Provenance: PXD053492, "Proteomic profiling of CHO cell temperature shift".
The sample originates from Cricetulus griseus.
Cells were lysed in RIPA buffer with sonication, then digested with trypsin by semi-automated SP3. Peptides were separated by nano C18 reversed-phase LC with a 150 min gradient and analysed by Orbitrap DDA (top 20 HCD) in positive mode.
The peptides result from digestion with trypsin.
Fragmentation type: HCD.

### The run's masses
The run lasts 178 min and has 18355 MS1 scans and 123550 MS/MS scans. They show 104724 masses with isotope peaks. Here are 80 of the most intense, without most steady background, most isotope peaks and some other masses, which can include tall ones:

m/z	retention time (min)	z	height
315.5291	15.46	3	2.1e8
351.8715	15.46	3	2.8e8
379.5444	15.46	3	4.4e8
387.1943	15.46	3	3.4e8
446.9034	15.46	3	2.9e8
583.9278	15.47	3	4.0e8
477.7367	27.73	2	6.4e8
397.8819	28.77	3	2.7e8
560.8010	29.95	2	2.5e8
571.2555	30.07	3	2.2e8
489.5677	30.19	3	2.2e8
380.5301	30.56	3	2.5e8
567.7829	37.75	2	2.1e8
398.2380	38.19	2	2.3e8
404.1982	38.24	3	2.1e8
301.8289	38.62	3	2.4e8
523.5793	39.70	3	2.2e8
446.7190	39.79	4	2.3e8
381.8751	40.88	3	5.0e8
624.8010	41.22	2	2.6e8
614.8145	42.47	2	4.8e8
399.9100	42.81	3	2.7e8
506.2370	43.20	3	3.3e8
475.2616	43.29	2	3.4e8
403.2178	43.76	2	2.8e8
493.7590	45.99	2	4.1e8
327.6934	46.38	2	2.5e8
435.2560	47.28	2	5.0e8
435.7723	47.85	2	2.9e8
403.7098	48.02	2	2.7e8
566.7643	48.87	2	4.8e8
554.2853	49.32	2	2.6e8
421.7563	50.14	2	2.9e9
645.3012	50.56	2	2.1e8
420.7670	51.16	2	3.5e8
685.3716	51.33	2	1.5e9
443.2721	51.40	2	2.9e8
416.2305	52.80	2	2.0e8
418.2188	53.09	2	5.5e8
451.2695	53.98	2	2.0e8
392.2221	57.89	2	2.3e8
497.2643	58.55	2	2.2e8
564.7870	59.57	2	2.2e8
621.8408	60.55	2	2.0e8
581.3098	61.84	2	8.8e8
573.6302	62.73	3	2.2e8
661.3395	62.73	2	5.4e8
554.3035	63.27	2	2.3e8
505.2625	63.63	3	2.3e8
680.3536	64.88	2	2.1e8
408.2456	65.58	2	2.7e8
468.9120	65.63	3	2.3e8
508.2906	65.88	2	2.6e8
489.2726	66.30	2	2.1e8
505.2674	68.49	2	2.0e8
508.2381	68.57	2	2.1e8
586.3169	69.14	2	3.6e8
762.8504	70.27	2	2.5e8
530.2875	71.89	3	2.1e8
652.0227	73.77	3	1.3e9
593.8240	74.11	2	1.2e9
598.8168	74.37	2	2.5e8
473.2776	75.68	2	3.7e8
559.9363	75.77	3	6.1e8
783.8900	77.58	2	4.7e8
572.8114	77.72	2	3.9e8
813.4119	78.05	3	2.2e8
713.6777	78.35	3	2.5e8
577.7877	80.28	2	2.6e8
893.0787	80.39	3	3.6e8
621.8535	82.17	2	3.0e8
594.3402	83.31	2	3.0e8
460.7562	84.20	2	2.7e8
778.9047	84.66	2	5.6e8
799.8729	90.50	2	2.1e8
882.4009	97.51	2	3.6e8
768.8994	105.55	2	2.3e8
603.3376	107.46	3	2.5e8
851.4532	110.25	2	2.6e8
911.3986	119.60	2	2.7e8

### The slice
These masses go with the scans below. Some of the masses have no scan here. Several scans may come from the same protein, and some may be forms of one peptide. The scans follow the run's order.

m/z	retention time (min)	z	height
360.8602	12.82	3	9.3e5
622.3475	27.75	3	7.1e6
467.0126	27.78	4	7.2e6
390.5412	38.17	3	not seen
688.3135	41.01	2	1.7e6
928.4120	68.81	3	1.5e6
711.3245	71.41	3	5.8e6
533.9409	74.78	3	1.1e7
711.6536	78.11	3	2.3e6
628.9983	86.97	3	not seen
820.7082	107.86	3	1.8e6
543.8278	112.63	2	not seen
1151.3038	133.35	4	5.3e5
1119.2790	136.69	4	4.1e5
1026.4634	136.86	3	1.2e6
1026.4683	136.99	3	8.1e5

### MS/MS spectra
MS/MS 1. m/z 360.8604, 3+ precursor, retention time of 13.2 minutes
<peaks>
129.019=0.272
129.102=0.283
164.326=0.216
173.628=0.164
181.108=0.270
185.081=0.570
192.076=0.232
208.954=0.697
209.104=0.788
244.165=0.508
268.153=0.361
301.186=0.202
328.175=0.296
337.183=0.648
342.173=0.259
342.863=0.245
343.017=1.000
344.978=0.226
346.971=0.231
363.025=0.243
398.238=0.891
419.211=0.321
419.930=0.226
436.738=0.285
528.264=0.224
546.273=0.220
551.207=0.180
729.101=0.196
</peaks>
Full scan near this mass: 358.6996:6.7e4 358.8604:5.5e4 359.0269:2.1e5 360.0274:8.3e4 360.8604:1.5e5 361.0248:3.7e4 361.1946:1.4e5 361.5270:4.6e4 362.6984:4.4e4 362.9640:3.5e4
Suggested sequence: AHVTHHPGPK
Confidence: 99%
Protein: Ig-like domain-containing protein (A0A8C2QKK7)
Peak assignments:
* 129.10 = y1-H2O+
* 181.11 = a2+
* 209.10 = b2+
* 244.17 = y2+
* 268.15 = y5++
* 301.19 = y3+
* 337.18 = y9+++
* 342.17 = b6++
* 398.24 = y4+
* 419.21 = b8++
* 436.74 = y8++
* 528.26 = b5-H2O+
* 546.27 = b5+

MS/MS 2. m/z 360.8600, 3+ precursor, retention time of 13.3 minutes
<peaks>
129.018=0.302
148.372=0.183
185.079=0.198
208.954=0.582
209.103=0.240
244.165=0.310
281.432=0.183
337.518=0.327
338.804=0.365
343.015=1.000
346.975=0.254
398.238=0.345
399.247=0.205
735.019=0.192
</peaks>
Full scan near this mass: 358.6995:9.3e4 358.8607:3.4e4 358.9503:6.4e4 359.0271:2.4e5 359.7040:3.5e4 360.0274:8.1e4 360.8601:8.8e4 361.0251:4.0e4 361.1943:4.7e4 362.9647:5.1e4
The same precursor as scan 1 and at about the same time. Recurring here: that scan's b2+, y2+ and y4+.
Suggested sequence: AHVTHHPGPK
Confidence: 90%
Protein: Ig-like domain-containing protein (A0A8C2QKK7)
Peak assignments:
* 209.10 = b2+
* 244.17 = y2+
* 398.24 = y4+

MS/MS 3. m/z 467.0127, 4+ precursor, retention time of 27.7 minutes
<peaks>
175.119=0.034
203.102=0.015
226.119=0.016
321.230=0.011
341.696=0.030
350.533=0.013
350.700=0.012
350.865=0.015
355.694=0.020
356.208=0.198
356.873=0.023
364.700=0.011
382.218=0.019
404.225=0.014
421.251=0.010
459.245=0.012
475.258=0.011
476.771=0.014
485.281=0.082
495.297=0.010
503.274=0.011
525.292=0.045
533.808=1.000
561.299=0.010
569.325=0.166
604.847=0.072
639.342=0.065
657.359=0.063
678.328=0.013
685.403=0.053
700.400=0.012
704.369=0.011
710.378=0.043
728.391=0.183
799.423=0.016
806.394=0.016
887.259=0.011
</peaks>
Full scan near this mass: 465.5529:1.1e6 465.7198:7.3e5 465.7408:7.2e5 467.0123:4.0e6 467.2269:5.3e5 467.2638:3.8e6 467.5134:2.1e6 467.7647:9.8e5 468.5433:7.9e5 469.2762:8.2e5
Suggested sequence: KPLSSGSAAPQRPIATQR
Confidence: 99%
Protein: Microtubule-associated protein RP/EB family member 1 (Mapre1, G3HE84)
Peak assignments:
* 175.12 = y1+
* 226.12 = int PQ
* 321.23 = b3-H2O+
* 355.69 = b8-H2O++
* 356.21 = y9+++
* 364.70 = b8++
* 382.22 = int PQR
* 404.23 = y3+
* 421.25 = y7++
* 475.26 = y4+
* 476.77 = y8-NH3++
* 485.28 = y8++
* 495.30 = b5-H2O+
* 525.29 = y9-NH3++
* 533.81 = y9++
* 569.33 = y10++
* 604.85 = y11++
* 639.34 = b13++
* 657.36 = b7+
* 685.40 = y6+
* 700.40 = a8+
* 710.38 = b8-H2O+
* 728.39 = b8+
* 799.42 = b9+

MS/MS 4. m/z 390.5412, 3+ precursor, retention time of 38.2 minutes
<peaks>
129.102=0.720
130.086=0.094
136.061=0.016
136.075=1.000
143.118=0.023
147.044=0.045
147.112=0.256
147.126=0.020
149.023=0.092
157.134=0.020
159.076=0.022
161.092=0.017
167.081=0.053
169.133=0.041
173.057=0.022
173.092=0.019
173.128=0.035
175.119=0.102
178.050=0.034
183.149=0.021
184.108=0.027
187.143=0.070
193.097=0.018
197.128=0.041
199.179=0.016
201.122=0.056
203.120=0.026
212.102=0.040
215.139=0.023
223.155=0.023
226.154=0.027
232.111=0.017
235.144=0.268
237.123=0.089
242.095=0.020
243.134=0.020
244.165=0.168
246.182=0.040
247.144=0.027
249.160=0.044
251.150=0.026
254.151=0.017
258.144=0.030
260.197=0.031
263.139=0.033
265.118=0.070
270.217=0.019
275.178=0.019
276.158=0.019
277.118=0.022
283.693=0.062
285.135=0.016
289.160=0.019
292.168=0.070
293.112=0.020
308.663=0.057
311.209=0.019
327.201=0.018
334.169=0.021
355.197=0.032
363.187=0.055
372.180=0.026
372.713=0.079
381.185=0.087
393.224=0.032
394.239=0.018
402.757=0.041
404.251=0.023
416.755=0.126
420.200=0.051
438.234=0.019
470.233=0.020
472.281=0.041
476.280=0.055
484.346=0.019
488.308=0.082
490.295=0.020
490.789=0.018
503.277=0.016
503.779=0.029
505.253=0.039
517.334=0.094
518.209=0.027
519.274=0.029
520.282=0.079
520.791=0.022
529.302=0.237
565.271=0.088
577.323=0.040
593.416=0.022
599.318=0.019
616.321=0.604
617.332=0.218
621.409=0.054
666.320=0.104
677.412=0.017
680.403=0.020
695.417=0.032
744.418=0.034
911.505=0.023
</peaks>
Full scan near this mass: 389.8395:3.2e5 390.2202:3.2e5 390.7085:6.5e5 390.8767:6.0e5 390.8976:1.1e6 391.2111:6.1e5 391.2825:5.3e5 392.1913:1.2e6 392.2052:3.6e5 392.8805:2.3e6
Suggested sequence: YVYKPVMNR
Confidence: 99%
Protein: Arginyl-tRNA--protein transferase 1 (Ate1, A0A8C2MA08)
Peak assignments:
* 136.08 = Y immonium
* 175.12 = y1+
* 235.14 = a2+
* 263.14 = b2+
* 289.16 = y2+
* 308.66 = y5++
* 372.71 = y6++
* 420.20 = y3+
* 503.78 = y8++
* 519.27 = y4+
* 616.32 = y5+
* 744.42 = y6+

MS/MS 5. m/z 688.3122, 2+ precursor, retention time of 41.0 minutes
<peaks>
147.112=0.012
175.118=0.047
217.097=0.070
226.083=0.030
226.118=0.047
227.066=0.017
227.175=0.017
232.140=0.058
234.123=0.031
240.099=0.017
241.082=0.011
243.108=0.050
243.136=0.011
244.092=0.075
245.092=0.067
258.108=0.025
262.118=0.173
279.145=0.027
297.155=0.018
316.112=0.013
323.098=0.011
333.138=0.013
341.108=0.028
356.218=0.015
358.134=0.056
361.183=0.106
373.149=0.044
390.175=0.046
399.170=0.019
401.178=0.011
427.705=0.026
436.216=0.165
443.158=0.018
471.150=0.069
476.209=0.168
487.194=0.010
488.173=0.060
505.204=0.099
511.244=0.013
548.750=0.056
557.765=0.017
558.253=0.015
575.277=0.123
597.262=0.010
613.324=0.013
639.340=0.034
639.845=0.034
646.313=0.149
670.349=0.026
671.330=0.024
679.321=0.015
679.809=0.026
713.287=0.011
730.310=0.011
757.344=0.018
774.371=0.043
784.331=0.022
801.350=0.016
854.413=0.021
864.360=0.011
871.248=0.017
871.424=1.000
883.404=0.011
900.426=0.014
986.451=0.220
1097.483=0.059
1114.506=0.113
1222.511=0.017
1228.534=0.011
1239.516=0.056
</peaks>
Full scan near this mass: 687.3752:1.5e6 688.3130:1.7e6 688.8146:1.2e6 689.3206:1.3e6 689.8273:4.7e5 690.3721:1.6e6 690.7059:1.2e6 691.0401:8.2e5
Suggested sequence: FNQDPQAVDEGR
Confidence: 99%
Protein: Arginyl-tRNA--protein transferase 1 (Ate1, A0A8C2MA08)
Peak assignments:
* 175.12 = y1+
* 226.12 = int PQ
* 232.14 = y2+
* 234.12 = a2+
* 243.11 = int NQ
* 244.09 = int QD
* 245.09 = b2-NH3+
* 262.12 = b2+
* 297.16 = int PQA
* 358.13 = int NQD
* 361.18 = y3+
* 373.15 = b3-NH3+
* 390.18 = b3+
* 427.71 = y8-NH3++
* 436.22 = y8++
* 476.21 = y4+
* 487.19 = b4-H2O+
* 488.17 = b4-NH3+
* 505.20 = b4+
* 548.75 = y10-H2O++
* 557.77 = y10++
* 558.25 = y5-NH3+
* 575.28 = y5+
* 646.31 = y6+
* 679.81 = precursor-NH3++
* 713.29 = b6-NH3+
* 730.31 = b6+
* 757.34 = y7-NH3+
* 774.37 = y7+
* 784.33 = b7-NH3+
* 801.35 = b7+
* 871.42 = y8+
* 900.43 = b8+
* 986.45 = y9+
* 1097.48 = y10-NH3+
* 1114.51 = y10+

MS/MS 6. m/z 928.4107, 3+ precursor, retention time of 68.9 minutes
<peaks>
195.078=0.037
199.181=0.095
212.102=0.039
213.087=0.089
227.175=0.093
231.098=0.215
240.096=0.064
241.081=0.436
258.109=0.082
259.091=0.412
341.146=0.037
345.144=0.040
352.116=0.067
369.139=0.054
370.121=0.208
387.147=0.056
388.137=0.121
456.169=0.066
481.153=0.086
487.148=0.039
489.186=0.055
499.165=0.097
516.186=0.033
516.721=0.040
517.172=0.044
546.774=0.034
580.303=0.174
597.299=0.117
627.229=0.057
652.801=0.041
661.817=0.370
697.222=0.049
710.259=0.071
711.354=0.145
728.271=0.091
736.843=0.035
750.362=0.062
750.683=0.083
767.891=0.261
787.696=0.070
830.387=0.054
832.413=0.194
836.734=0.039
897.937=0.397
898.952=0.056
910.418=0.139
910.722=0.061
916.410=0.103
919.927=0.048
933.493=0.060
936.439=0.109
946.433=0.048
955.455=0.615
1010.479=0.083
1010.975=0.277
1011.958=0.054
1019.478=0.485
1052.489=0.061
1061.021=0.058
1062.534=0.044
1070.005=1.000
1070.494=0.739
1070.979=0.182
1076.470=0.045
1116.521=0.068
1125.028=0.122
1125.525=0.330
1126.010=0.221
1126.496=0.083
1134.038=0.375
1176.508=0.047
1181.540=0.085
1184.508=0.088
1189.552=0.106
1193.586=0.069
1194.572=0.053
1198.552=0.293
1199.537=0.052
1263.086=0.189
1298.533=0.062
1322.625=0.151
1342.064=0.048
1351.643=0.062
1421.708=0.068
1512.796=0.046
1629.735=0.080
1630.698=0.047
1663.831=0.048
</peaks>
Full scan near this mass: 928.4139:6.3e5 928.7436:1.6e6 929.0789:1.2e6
Suggested sequence: EEEEQTQDMELVETRPSGDGTFQK
Confidence: 99%
Protein: Ig-like domain-containing protein (A0A8C2QKK7)
Peak assignments:
* 231.10 = a2+
* 240.10 = int EQ-H2O
* 241.08 = b2-H2O+
* 258.11 = int EQ
* 259.09 = b2+
* 370.12 = b3-H2O+
* 388.14 = b3+
* 499.17 = b4-H2O+
* 517.17 = b4+
* 546.77 = y10++
* 580.30 = y5+
* 597.30 = y11++
* 627.23 = b5-H2O+
* 661.82 = y12++
* 711.35 = y13++
* 728.27 = b6-H2O+
* 767.89 = y14++
* 832.41 = y15++
* 897.94 = y16++
* 936.44 = y9+
* 946.43 = y17-H2O++
* 955.46 = y17++
* 1010.48 = y18-H2O++
* 1010.98 = y18-NH3++
* 1019.48 = y18++
* 1070.01 = y19++
* 1125.03 = y20-H2O++
* 1125.53 = y20-NH3++
* 1134.04 = y20++
* 1189.55 = y21-H2O++
* 1193.59 = y11+
* 1198.55 = y21++
* 1263.09 = y22++
* 1322.63 = y12+
* 1421.71 = y13+
* 1663.83 = y15+

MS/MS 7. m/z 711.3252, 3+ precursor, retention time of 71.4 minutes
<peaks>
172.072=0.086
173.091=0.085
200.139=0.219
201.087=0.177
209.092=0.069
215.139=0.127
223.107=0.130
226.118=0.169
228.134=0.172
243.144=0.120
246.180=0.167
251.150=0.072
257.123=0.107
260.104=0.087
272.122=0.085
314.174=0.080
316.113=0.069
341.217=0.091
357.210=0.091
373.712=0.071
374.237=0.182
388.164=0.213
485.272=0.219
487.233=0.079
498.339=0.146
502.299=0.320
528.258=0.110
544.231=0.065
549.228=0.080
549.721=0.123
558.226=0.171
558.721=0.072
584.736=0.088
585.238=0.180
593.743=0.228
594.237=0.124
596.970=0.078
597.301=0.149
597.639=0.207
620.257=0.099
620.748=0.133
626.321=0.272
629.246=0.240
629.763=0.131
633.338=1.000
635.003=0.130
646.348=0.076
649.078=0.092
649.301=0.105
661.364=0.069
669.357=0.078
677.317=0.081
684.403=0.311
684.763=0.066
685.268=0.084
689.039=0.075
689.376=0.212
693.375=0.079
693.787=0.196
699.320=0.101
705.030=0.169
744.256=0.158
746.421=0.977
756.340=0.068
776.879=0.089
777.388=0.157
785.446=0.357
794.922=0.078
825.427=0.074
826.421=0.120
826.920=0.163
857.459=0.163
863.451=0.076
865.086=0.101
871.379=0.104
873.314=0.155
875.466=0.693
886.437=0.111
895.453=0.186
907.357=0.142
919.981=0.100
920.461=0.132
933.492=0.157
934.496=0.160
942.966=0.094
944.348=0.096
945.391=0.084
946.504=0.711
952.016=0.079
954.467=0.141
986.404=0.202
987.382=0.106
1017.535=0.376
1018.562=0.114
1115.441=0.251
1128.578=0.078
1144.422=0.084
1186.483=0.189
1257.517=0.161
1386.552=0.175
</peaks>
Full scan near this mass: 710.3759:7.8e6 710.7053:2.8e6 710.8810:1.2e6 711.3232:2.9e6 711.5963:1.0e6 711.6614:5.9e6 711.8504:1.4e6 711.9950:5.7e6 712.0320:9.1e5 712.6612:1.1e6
Suggested sequence: KNPGMGNGDDEAAELMQQVK
Confidence: 99%
Protein: Microtubule-associated protein RP/EB family member 1 (Mapre1, G3HE84)
Peak assignments:
* 172.07 = int GN
* 173.09 = int EA-CO
* 200.14 = int QV-CO
* 201.09 = int EA
* 226.12 = b2-NH3+
* 228.13 = int QV
* 243.14 = b2+
* 246.18 = y2+
* 257.12 = int QQ
* 260.10 = int MQ
* 272.12 = int EAA
* 316.11 = int DEA
* 357.21 = y3-NH3+
* 373.71 = y6++
* 374.24 = y3+
* 388.16 = int MQQ
* 485.27 = y4-NH3+
* 487.23 = int MQQV
* 502.30 = y4+
* 528.26 = b5+
* 549.23 = b11-H2O++
* 549.72 = b11-NH3++
* 558.23 = b11++
* 584.74 = b12-H2O++
* 585.24 = b12-NH3++
* 593.74 = b12++
* 620.26 = b13-H2O++
* 620.75 = b13-NH3++
* 633.34 = y5+
* 685.27 = b14-NH3++
* 693.79 = b14++
* 699.32 = b7+
* 746.42 = y6+
* 756.34 = b8+
* 857.46 = y7-H2O+
* 871.38 = b9+
* 875.47 = y7+
* 946.50 = y8+
* 986.40 = b10+
* 1017.54 = y9+
* 1115.44 = b11+
* 1128.58 = y10-H2O+
* 1186.48 = b12+
* 1257.52 = b13+
* 1386.55 = b14+

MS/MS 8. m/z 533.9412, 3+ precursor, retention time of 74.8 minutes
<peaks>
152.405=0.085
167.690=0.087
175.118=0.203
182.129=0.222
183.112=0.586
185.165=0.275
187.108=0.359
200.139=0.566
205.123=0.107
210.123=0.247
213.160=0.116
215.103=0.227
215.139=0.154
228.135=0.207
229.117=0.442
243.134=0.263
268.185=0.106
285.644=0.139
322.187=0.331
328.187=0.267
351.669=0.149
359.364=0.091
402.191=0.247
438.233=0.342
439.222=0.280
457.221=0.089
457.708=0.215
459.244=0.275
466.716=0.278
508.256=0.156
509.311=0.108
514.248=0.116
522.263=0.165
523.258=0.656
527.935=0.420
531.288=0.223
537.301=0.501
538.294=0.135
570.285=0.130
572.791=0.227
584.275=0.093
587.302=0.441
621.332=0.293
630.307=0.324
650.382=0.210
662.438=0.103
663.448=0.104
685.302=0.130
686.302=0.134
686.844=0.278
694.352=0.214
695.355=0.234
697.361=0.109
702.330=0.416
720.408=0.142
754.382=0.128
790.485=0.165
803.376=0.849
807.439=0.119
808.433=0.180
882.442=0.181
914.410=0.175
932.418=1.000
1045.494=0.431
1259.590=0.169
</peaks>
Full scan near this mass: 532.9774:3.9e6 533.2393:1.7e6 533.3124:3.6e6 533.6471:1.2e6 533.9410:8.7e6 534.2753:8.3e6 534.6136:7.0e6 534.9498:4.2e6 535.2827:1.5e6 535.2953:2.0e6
Suggested sequence: QVIDVLETDQHFR
Confidence: 99%
Protein: Nucleobindin 2 (A0A8C2LRY5)
Peak assignments:
* 175.12 = y1+
* 187.11 = int DV-CO
* 200.14 = a2+
* 210.12 = b2-H2O+
* 215.10 = int DV
* 215.14 = int LE-CO
* 228.14 = b2+
* 229.12 = int ID
* 243.13 = int LE
* 285.64 = y4-NH3++
* 322.19 = y2+
* 328.19 = int VID
* 351.67 = y5++
* 402.19 = y6++
* 438.23 = b4-H2O+
* 439.22 = b4-NH3+
* 457.71 = y7-H2O++
* 459.24 = y3+
* 466.72 = y7++
* 514.25 = y8-H2O++
* 523.26 = y8++
* 527.94 = precursor-H2O+++
* 537.30 = b5-H2O+
* 538.29 = b5-NH3+
* 570.29 = y4-NH3+
* 572.79 = y9++
* 587.30 = y4+
* 630.31 = y10++
* 650.38 = b6-H2O+
* 685.30 = y5-NH3+
* 686.84 = y11++
* 702.33 = y5+
* 803.38 = y6+
* 914.41 = y7-H2O+
* 932.42 = y7+
* 1045.49 = y8+
* 1259.59 = y10+
Another precursor seems to contribute: LVRPPVQIYGIEGR/3 at m/z 532.98, with b2+ 213.16, y5+ 531.29, b6+ 662.44, y6+ 694.35, y7+ 807.44

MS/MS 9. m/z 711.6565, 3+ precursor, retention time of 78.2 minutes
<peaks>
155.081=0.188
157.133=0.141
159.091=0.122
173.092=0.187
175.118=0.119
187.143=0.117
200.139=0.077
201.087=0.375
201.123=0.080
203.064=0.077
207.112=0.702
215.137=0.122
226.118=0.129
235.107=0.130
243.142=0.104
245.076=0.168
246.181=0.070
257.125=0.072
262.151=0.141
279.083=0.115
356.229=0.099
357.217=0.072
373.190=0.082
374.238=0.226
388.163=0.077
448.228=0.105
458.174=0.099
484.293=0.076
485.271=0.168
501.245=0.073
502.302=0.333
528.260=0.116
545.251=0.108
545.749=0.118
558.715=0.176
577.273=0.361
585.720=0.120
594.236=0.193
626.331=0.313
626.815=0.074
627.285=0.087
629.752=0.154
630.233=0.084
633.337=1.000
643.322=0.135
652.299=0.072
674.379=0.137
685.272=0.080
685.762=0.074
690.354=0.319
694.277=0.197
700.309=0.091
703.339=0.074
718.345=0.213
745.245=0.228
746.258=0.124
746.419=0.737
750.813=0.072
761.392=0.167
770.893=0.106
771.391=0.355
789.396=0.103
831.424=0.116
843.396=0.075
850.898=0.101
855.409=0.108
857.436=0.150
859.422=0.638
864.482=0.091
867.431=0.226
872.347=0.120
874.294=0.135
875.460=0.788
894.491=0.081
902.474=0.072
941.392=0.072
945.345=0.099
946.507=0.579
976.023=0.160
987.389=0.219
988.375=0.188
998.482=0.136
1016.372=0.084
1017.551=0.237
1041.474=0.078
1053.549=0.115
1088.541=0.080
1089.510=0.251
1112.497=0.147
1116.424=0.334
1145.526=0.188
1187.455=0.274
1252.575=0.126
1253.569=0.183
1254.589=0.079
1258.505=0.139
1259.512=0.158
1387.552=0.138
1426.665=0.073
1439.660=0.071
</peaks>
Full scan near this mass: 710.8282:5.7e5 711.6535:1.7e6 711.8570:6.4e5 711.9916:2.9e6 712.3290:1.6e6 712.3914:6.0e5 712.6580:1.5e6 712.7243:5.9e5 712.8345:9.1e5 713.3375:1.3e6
Compared with scan 7, this peptide measures about 0.99 Da heavier. Shared peaks include scan 7's y2+, y3+, y4+, y5+, y6+, y7+, y8+ and y9+. Shifted by that mass, divided by the ion's charge: that scan's b7+ to 700.31, b10+ to 987.39, b11+ to 1116.42, b11++ to 558.72, b12+ to 1187.46.
Suggested sequence: KNPGMGN[Deamidated]GDDEAAELMQQVK
Confidence: 95%
Protein: Microtubule-associated protein RP/EB family member 1 (Mapre1, G3HE84)
Peak assignments:
* 226.12 = b2-NH3+
* 243.14 = b2+
* 246.18 = y2+
* 356.23 = y3-H2O+
* 357.22 = y3-NH3+
* 373.19 = int LMQ
* 374.24 = y3+
* 388.16 = int MQQ
* 485.27 = y4-NH3+
* 501.25 = int LMQQ
* 502.30 = y4+
* 528.26 = b5+
* 558.72 = b11++
* 585.72 = b12-NH3++
* 594.24 = b12++
* 629.75 = b13++
* 633.34 = y5+
* 685.27 = b14-H2O++
* 685.76 = b14-NH3++
* 694.28 = b14++
* 700.31 = b7+
* 746.42 = y6+
* 750.81 = b15++
* 872.35 = b9+
* 875.46 = y7+
* 946.51 = y8+
* 987.39 = b10+
* 1017.55 = y9+
* 1116.42 = b11+
* 1187.46 = b12+
* 1258.51 = b13+
* 1259.51 = b13+ 13C
* 1387.55 = b14+

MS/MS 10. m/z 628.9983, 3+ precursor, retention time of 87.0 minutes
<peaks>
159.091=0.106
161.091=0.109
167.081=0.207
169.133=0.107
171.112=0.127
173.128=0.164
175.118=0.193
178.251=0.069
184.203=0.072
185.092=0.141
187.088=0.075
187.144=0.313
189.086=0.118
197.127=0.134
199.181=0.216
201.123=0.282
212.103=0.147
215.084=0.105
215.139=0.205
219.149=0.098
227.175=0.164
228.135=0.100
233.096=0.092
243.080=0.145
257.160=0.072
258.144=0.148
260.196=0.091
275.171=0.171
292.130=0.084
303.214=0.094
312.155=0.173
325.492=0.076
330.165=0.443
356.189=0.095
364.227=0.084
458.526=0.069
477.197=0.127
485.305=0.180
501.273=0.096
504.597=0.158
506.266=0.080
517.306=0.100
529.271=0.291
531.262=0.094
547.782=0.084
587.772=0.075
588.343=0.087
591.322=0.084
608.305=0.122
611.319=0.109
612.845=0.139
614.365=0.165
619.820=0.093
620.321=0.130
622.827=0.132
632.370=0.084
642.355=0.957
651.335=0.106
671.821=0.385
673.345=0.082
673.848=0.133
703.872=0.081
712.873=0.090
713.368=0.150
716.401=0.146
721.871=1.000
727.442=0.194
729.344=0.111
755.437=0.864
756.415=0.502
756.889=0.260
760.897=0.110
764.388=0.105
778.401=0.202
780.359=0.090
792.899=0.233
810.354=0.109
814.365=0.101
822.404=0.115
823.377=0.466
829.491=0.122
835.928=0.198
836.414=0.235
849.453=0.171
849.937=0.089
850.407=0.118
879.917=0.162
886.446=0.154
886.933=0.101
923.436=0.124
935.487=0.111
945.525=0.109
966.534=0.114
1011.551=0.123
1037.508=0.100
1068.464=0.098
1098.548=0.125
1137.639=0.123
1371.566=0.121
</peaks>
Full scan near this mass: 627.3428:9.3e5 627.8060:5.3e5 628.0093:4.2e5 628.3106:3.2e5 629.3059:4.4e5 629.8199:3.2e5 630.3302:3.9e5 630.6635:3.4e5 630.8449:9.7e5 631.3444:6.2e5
Suggested sequence: LTDLPTYDHIQAALASR
Confidence: 99%
Protein: Mitochondrial-processing peptidase subunit alpha (Pmpca, A0A8C2QE55)
Peak assignments:
* 175.12 = y1+
* 187.14 = a2+
* 197.13 = b2-H2O+
* 215.14 = b2+
* 312.16 = b3-H2O+
* 330.17 = b3+
* 477.20 = int PTYD
* 517.31 = y5+
* 588.34 = y6+
* 622.83 = y11++
* 673.35 = y12++
* 673.85 = y12++ 13C
* 712.87 = y13-H2O++
* 713.37 = y13-NH3++
* 716.40 = y7+
* 721.87 = y13++
* 778.40 = y14++
* 829.49 = y8+
* 835.93 = y15++
* 886.45 = y16++
* 966.53 = y9+

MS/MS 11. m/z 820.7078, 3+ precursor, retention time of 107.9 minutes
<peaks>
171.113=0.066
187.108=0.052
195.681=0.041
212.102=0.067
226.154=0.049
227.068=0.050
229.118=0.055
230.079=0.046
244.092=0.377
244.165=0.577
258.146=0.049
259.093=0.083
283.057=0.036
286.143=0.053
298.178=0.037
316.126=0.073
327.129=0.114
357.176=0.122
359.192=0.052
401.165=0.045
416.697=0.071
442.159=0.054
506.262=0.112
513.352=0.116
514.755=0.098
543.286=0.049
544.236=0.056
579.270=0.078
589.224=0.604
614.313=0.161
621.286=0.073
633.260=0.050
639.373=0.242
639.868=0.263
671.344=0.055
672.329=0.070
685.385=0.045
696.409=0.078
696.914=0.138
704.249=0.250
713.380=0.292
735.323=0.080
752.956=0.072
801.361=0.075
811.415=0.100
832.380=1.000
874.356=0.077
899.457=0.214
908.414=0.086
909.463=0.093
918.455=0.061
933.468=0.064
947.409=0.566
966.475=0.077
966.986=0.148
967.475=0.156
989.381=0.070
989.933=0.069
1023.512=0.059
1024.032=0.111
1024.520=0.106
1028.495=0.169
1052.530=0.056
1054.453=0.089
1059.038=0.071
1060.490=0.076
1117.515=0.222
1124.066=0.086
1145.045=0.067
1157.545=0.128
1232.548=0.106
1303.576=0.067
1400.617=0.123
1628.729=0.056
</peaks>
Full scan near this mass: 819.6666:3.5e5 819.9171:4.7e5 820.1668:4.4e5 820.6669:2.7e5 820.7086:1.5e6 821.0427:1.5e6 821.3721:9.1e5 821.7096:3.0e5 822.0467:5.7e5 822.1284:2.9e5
Suggested sequence: DQLKEVWEEADGLDPNDFDPK
Confidence: 99%
Protein: Nucleobindin 2 (A0A8C2LRY5)
Peak assignments:
* 171.11 = int GL
* 212.10 = int PN
* 226.15 = y2-H2O+
* 227.07 = b2-NH3+
* 229.12 = int EV
* 230.08 = int ND
* 244.09 = b2+
* 244.17 = y2+
* 258.15 = int KE
* 259.09 = int EE
* 316.13 = int WE
* 327.13 = int DPN
* 357.18 = b3+
* 359.19 = y3+
* 401.17 = int DGLD
* 416.70 = y7++
* 506.26 = y4+
* 514.76 = b8++
* 544.24 = int EVWE
* 579.27 = b9++
* 589.22 = int PNDFD
* 614.31 = b5+
* 621.29 = y5+
* 685.39 = a6+
* 713.38 = b6+
* 735.32 = y6+
* 832.38 = y7+
* 899.46 = b7+
* 947.41 = y8+
* 1028.50 = b8+
* 1060.49 = y9+
* 1117.52 = y10+
* 1157.55 = b9+
* 1232.55 = y11+
* 1303.58 = y12+
* 1400.62 = b12+
* 1628.73 = b14+

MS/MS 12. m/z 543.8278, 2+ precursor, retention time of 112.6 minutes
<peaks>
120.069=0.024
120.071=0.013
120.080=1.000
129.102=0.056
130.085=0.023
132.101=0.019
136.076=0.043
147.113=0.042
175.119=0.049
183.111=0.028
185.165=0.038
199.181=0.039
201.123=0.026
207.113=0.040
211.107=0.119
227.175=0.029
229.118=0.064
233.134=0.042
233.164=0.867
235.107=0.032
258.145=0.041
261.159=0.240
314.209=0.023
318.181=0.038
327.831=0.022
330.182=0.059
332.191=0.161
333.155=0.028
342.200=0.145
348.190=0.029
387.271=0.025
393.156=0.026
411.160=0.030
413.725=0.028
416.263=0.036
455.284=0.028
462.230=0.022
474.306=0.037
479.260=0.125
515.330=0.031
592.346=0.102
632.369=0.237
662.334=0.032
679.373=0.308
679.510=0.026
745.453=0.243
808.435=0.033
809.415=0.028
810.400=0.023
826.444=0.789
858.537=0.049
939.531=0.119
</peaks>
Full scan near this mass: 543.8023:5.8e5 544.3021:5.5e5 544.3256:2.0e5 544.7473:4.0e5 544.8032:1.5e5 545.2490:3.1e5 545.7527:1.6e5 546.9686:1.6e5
Suggested sequence: [Acetyl]-SVILSASVIR
Confidence: 99%
Protein: Vesicle-trafficking protein SEC22a (H671_4g11748, A0A061I855)
Peak assignments:
* 175.12 = y1+
* 201.12 = a2+
* 211.11 = b2-H2O+
* 229.12 = b2+
* 314.21 = a3+
* 342.20 = b3+
* 387.27 = y3+
* 455.28 = b4+
* 474.31 = y4+
* 632.37 = y6+
* 745.45 = y7+
* 858.54 = y8+
Another precursor seems to contribute: FLFSLFGQK/2 at m/z 543.80, with y1+ 147.11, b2+ 261.16, y3+ 332.19, y4+ 479.26, y5+ 592.35, y6+ 679.37, y7+ 826.44, y8+ 939.53

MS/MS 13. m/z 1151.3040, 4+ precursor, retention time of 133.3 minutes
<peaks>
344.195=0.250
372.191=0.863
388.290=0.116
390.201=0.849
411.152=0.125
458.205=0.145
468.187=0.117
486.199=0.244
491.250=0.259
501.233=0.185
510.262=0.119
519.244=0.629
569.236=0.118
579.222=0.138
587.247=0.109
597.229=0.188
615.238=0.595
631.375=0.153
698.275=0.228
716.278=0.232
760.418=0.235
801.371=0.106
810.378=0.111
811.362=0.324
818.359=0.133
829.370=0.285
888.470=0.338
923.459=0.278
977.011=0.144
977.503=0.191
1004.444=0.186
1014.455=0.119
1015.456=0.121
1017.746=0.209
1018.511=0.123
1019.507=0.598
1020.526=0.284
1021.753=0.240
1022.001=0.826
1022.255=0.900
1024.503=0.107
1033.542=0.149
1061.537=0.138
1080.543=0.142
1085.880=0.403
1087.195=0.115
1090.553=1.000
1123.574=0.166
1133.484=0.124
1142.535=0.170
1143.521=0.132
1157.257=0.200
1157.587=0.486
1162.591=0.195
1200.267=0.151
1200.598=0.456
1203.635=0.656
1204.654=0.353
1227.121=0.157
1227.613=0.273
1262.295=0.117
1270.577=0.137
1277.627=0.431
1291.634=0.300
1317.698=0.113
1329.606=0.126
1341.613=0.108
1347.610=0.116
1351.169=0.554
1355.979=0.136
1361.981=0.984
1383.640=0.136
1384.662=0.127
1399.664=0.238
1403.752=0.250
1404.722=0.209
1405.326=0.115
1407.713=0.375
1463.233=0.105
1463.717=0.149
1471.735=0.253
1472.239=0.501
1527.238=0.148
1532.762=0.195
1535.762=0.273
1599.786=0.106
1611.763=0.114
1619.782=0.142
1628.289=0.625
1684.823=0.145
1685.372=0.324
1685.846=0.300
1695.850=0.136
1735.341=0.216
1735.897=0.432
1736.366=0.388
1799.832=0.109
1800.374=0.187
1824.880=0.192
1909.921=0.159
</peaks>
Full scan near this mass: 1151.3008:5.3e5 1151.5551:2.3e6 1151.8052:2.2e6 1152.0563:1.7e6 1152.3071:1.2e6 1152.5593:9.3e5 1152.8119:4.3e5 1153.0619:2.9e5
Suggested sequence: EFLEPDSWETLGQQQLFTEEELKEYESIIAMQENELKK
Confidence: 99%
Protein: Nucleobindin 2 (A0A8C2LRY5)
Peak assignments:
* 372.19 = b3-H2O+
* 388.29 = y3+
* 390.20 = b3+
* 486.20 = int PDSW
* 491.25 = a4+
* 501.23 = b4-H2O+
* 510.26 = y8++
* 519.24 = b4+
* 615.24 = int PDSWE
* 631.38 = y5+
* 760.42 = y6+
* 818.36 = b7+
* 888.47 = y7+
* 977.01 = y16++
* 1004.44 = b8+
* 1019.51 = y8+
* 1033.54 = y17++
* 1085.88 = y27+++
* 1090.55 = y9+
* 1123.57 = y28+++
* 1133.48 = b9+
* 1157.26 = y29+++
* 1157.59 = y29+++ 13C
* 1162.59 = y19++
* 1200.27 = y30+++
* 1200.60 = y30+++ 13C
* 1203.64 = y10+
* 1227.12 = y20++
* 1227.61 = y20++ 13C
* 1262.30 = y31+++
* 1277.63 = y21++
* 1329.61 = b11-H2O+
* 1347.61 = b11+
* 1351.17 = y22++
* 1361.98 = y34+++
* 1403.75 = y12+
* 1407.71 = y23++
* 1463.23 = y24-NH3++
* 1471.74 = y24++
* 1472.24 = y24++ 13C
* 1527.24 = y25-NH3++
* 1535.76 = y25++
* 1599.79 = y26++
* 1619.78 = y27-NH3++
* 1628.29 = y27++
* 1684.82 = y28++
* 1695.85 = y14+
* 1735.34 = y29++
* 1824.88 = y15+

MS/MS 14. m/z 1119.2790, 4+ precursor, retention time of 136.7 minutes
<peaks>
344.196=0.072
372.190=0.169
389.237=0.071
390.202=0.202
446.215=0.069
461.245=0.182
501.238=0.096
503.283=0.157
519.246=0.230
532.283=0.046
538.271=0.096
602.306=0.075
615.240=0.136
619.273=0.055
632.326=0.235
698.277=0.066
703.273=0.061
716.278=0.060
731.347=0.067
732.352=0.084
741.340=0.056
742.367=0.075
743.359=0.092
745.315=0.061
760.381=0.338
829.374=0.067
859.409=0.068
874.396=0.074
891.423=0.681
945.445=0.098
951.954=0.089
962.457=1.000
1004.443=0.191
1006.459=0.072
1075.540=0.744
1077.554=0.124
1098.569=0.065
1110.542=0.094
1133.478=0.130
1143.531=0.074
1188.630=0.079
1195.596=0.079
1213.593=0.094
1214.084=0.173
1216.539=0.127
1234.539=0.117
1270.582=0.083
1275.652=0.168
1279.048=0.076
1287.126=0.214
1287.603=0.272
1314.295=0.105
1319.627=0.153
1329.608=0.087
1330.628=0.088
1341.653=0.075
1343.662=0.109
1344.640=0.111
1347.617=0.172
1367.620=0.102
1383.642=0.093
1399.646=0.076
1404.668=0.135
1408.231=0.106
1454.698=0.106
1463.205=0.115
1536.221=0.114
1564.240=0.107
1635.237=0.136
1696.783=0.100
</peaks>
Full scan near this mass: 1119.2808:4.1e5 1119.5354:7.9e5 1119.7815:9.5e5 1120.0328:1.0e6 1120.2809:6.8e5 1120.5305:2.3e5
Compared with scan 13, this peptide measures about 128.10 Da lighter. Recurring here: that scan's b3+, b4+, b8+, b9+ and b11+. Shifted by that mass, divided by the ion's charge: scan 13's y5+ to 503.28 (y4+ here), y6+ to 632.33 (y5+ here), y7+ to 760.38 (y6+ here), y8+ to 891.42 (y7+ here), y8++ to 446.22 (y7++ here).
Suggested sequence: EFLEPDSWETLGQQQLFTEEELKEYESIIAMQENELK
Confidence: 99%
Protein: Nucleobindin 2 (A0A8C2LRY5)
Peak assignments:
* 372.19 = b3-H2O+
* 389.24 = y3+
* 390.20 = b3+
* 446.22 = y7++
* 501.24 = b4-H2O+
* 503.28 = y4+
* 519.25 = b4+
* 538.27 = y9++
* 615.24 = int PDSWE
* 632.33 = y5+
* 742.37 = y6-H2O+
* 743.36 = y6-NH3+
* 760.38 = y6+
* 874.40 = y7-NH3+
* 891.42 = y7+
* 945.45 = y8-NH3+
* 962.46 = y8+
* 1004.44 = b8+
* 1075.54 = y9+
* 1133.48 = b9+
* 1188.63 = y10+
* 1213.59 = y20++
* 1214.08 = y20++ 13C
* 1216.54 = b10-H2O+
* 1234.54 = b10+
* 1275.65 = y11+
* 1287.13 = y21++
* 1329.61 = b11-H2O+
* 1343.66 = y22++
* 1347.62 = b11+
* 1463.21 = y24-NH3++
* 1564.24 = y26++
* 1635.24 = b27-NH3++
* 1696.78 = y14+

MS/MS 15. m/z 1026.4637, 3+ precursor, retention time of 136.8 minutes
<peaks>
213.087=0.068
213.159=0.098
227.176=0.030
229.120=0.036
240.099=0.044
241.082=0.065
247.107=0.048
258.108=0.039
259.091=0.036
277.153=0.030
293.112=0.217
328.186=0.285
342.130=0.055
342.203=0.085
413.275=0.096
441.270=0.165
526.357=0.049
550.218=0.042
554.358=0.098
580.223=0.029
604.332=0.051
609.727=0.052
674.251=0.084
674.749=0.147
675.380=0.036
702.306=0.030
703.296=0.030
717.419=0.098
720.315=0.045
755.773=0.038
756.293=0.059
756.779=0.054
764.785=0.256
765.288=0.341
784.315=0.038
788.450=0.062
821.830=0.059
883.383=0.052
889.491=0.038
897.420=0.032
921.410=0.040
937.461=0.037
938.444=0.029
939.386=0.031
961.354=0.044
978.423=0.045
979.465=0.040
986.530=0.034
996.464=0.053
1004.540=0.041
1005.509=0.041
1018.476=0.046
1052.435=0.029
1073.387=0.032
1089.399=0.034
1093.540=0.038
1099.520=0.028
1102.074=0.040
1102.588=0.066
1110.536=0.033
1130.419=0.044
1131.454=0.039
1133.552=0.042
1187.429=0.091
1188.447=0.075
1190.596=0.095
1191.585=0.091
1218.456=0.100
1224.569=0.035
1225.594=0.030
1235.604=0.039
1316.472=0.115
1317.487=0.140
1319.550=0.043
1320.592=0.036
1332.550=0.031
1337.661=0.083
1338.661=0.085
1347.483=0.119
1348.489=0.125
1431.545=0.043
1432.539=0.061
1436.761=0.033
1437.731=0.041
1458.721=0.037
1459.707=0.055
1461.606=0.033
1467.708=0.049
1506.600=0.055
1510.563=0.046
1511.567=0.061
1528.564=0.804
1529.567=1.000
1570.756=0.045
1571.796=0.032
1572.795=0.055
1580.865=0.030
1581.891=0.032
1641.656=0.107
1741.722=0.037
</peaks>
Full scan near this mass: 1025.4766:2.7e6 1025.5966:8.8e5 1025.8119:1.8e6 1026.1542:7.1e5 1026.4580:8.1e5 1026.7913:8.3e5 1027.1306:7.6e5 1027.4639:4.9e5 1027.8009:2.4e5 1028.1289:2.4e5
Suggested sequence: IVDILYATDEGFVIPDEGGPQEEQEEY + a sodium ion in place of a proton (+21.982 Da) (site open)
Confidence: 90%
Protein: Microtubule-associated protein RP/EB family member 1 (Mapre1, G3HE84)
Peak assignments:
* 213.16 = b2+
* 293.11 = y2-H2O+
* 328.19 = b3+
* 342.13 = int PDE
* 342.20 = int DIL
* 413.28 = a4+
* 441.27 = b4+
* 526.36 = a5+
* 550.22 = y4-H2O+
* 554.36 = b5+
* 717.42 = b6+
* 788.45 = b7+
* 889.49 = b8+
* 986.53 = b9-H2O+
* 1004.54 = b9+
* 1073.39 = y8+
* 1130.42 = y9+
* 1133.55 = b10+
* 1187.43 = y10+
* 1190.60 = b11+
* 1316.47 = y11+
* 1337.66 = b12+
* 1338.66 = b12+ 13C
* 1510.56 = y13-H2O+
* 1511.57 = y13-NH3+
* 1528.56 = y13+
* 1529.57 = y13+ 13C
* 1641.66 = y14+

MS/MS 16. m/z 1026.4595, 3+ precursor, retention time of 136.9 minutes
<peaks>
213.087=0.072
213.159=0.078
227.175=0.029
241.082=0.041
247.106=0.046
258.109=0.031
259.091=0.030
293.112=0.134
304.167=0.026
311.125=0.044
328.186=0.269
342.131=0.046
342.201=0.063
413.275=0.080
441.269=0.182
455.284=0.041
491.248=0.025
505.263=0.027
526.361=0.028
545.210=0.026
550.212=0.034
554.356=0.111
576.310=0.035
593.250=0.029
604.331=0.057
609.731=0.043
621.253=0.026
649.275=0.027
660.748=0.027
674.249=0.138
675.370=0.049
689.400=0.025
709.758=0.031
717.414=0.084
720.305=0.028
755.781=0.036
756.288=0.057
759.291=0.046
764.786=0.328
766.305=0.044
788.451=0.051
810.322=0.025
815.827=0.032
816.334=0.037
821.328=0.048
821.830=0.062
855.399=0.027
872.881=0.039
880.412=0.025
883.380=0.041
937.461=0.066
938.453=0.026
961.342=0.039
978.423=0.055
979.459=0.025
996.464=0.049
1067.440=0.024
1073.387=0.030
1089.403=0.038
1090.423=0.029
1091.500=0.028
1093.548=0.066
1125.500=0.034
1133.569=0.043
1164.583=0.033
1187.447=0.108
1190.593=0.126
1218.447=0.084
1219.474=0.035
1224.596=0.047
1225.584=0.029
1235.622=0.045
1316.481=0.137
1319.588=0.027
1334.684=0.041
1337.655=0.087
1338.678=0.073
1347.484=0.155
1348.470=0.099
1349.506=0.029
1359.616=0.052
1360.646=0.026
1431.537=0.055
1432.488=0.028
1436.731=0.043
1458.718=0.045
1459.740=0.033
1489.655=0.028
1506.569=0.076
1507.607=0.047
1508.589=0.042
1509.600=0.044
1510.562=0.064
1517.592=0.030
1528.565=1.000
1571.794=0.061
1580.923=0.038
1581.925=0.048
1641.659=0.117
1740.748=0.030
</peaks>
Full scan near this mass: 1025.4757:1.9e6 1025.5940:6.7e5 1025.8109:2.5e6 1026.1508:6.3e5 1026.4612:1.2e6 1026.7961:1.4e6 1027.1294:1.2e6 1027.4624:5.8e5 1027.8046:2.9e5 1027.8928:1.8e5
Same precursor as scan 15 and at about the same time. A modification may sit on another residue here, which would move the fragments between the two sites. The peaks in common include scan 15's b10+, b11+, b12+, y8+, y10+, y11+, y13+ and y14+.
Suggested sequence: IVDILYATDEGFVIPDEGGPQEEQEEY with a sodium ion in place of a proton (+21.982 Da); the site is not settled
Confidence: 90%
Protein: Microtubule-associated protein RP/EB family member 1 (Mapre1, G3HE84)
Peak assignments:
* 213.09 = int PD
* 213.16 = b2+
* 227.18 = int IL
* 241.08 = int EE-H2O
* 258.11 = int QE
* 259.09 = int EE
* 293.11 = y2-H2O+
* 304.17 = int GFV
* 311.13 = y2+
* 328.19 = b3+
* 342.13 = int PDE
* 342.20 = int DIL
* 413.28 = a4+
* 441.27 = b4+
* 505.26 = int DILY
* 526.36 = a5+
* 550.21 = y4-H2O+
* 554.36 = b5+
* 717.41 = b6+
* 788.45 = b7+
* 1073.39 = y8+
* 1133.57 = b10+
* 1187.45 = y10+
* 1190.59 = b11+
* 1316.48 = y11+
* 1337.66 = b12+
* 1431.54 = y12+
* 1436.73 = b13+
* 1510.56 = y13-H2O+
* 1528.57 = y13+
* 1641.66 = y14+
* 1740.75 = y15+

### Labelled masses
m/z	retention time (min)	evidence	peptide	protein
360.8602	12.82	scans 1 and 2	AHVTHHPGPK	Ig-like domain-containing protein (A0A8C2QKK7)
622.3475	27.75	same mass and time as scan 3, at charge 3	KPLSSGSAAPQRPIATQR	Mapre1
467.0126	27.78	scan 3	KPLSSGSAAPQRPIATQR	Mapre1
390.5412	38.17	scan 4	YVYKPVMNR	Ate1
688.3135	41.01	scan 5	FNQDPQAVDEGR	Ate1
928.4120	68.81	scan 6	EEEEQTQDMELVETRPSGDGTFQK	Ig-like domain-containing protein (A0A8C2QKK7)
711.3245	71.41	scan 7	KNPGMGNGDDEAAELMQQVK	Mapre1
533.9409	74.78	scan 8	QVIDVLETDQHFR	Nucleobindin 2 (A0A8C2LRY5)
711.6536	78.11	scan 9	KNPGMGN[Deamidated]GDDEAAELMQQVK	Mapre1
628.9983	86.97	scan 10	LTDLPTYDHIQAALASR	Pmpca
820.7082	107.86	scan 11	DQLKEVWEEADGLDPNDFDPK	Nucleobindin 2 (A0A8C2LRY5)
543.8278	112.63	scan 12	[Acetyl]-SVILSASVIR	Vesicle-trafficking protein SEC22a (A0A061I855)
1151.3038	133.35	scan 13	EFLEPDSWETLGQQQLFTEEELKEYESIIAMQENELKK	Nucleobindin 2 (A0A8C2LRY5)
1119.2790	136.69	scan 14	EFLEPDSWETLGQQQLFTEEELKEYESIIAMQENELK	Nucleobindin 2 (A0A8C2LRY5)
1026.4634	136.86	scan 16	IVDILYATDEGFVIPDEGGPQEEQEEY with a sodium ion in place of a proton (+21.982 Da); the site is not settled	Mapre1
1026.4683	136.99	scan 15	IVDILYATDEGFVIPDEGGPQEEQEEY plus a sodium ion in place of a proton (+21.982 Da), site not determined	Mapre1

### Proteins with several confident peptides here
- Scans 1, 2 and 6: 2 peptides of Ig-like domain-containing protein (A0A8C2QKK7). These scans cover residues 211-220 and 244-267 of its 379 residues.
- Scans 3, 7, 9, 15 and 16: 3 peptides of Microtubule-associated protein RP/EB family member 1 (Mapre1, G3HE84). These scans cover residues 151-168, 182-201 and 242-268 of its 268 residues.
- Scans 4 and 5: 2 peptides of Arginyl-tRNA--protein transferase 1 (Ate1, A0A8C2MA08). These scans cover residues 61-69 and 497-508 of its 563 residues.
- Scans 8, 11, 13 and 14: 4 peptides of Nucleobindin 2 (A0A8C2LRY5). These scans cover residues 60-72, 227-247 and 326-363 of its 420 residues.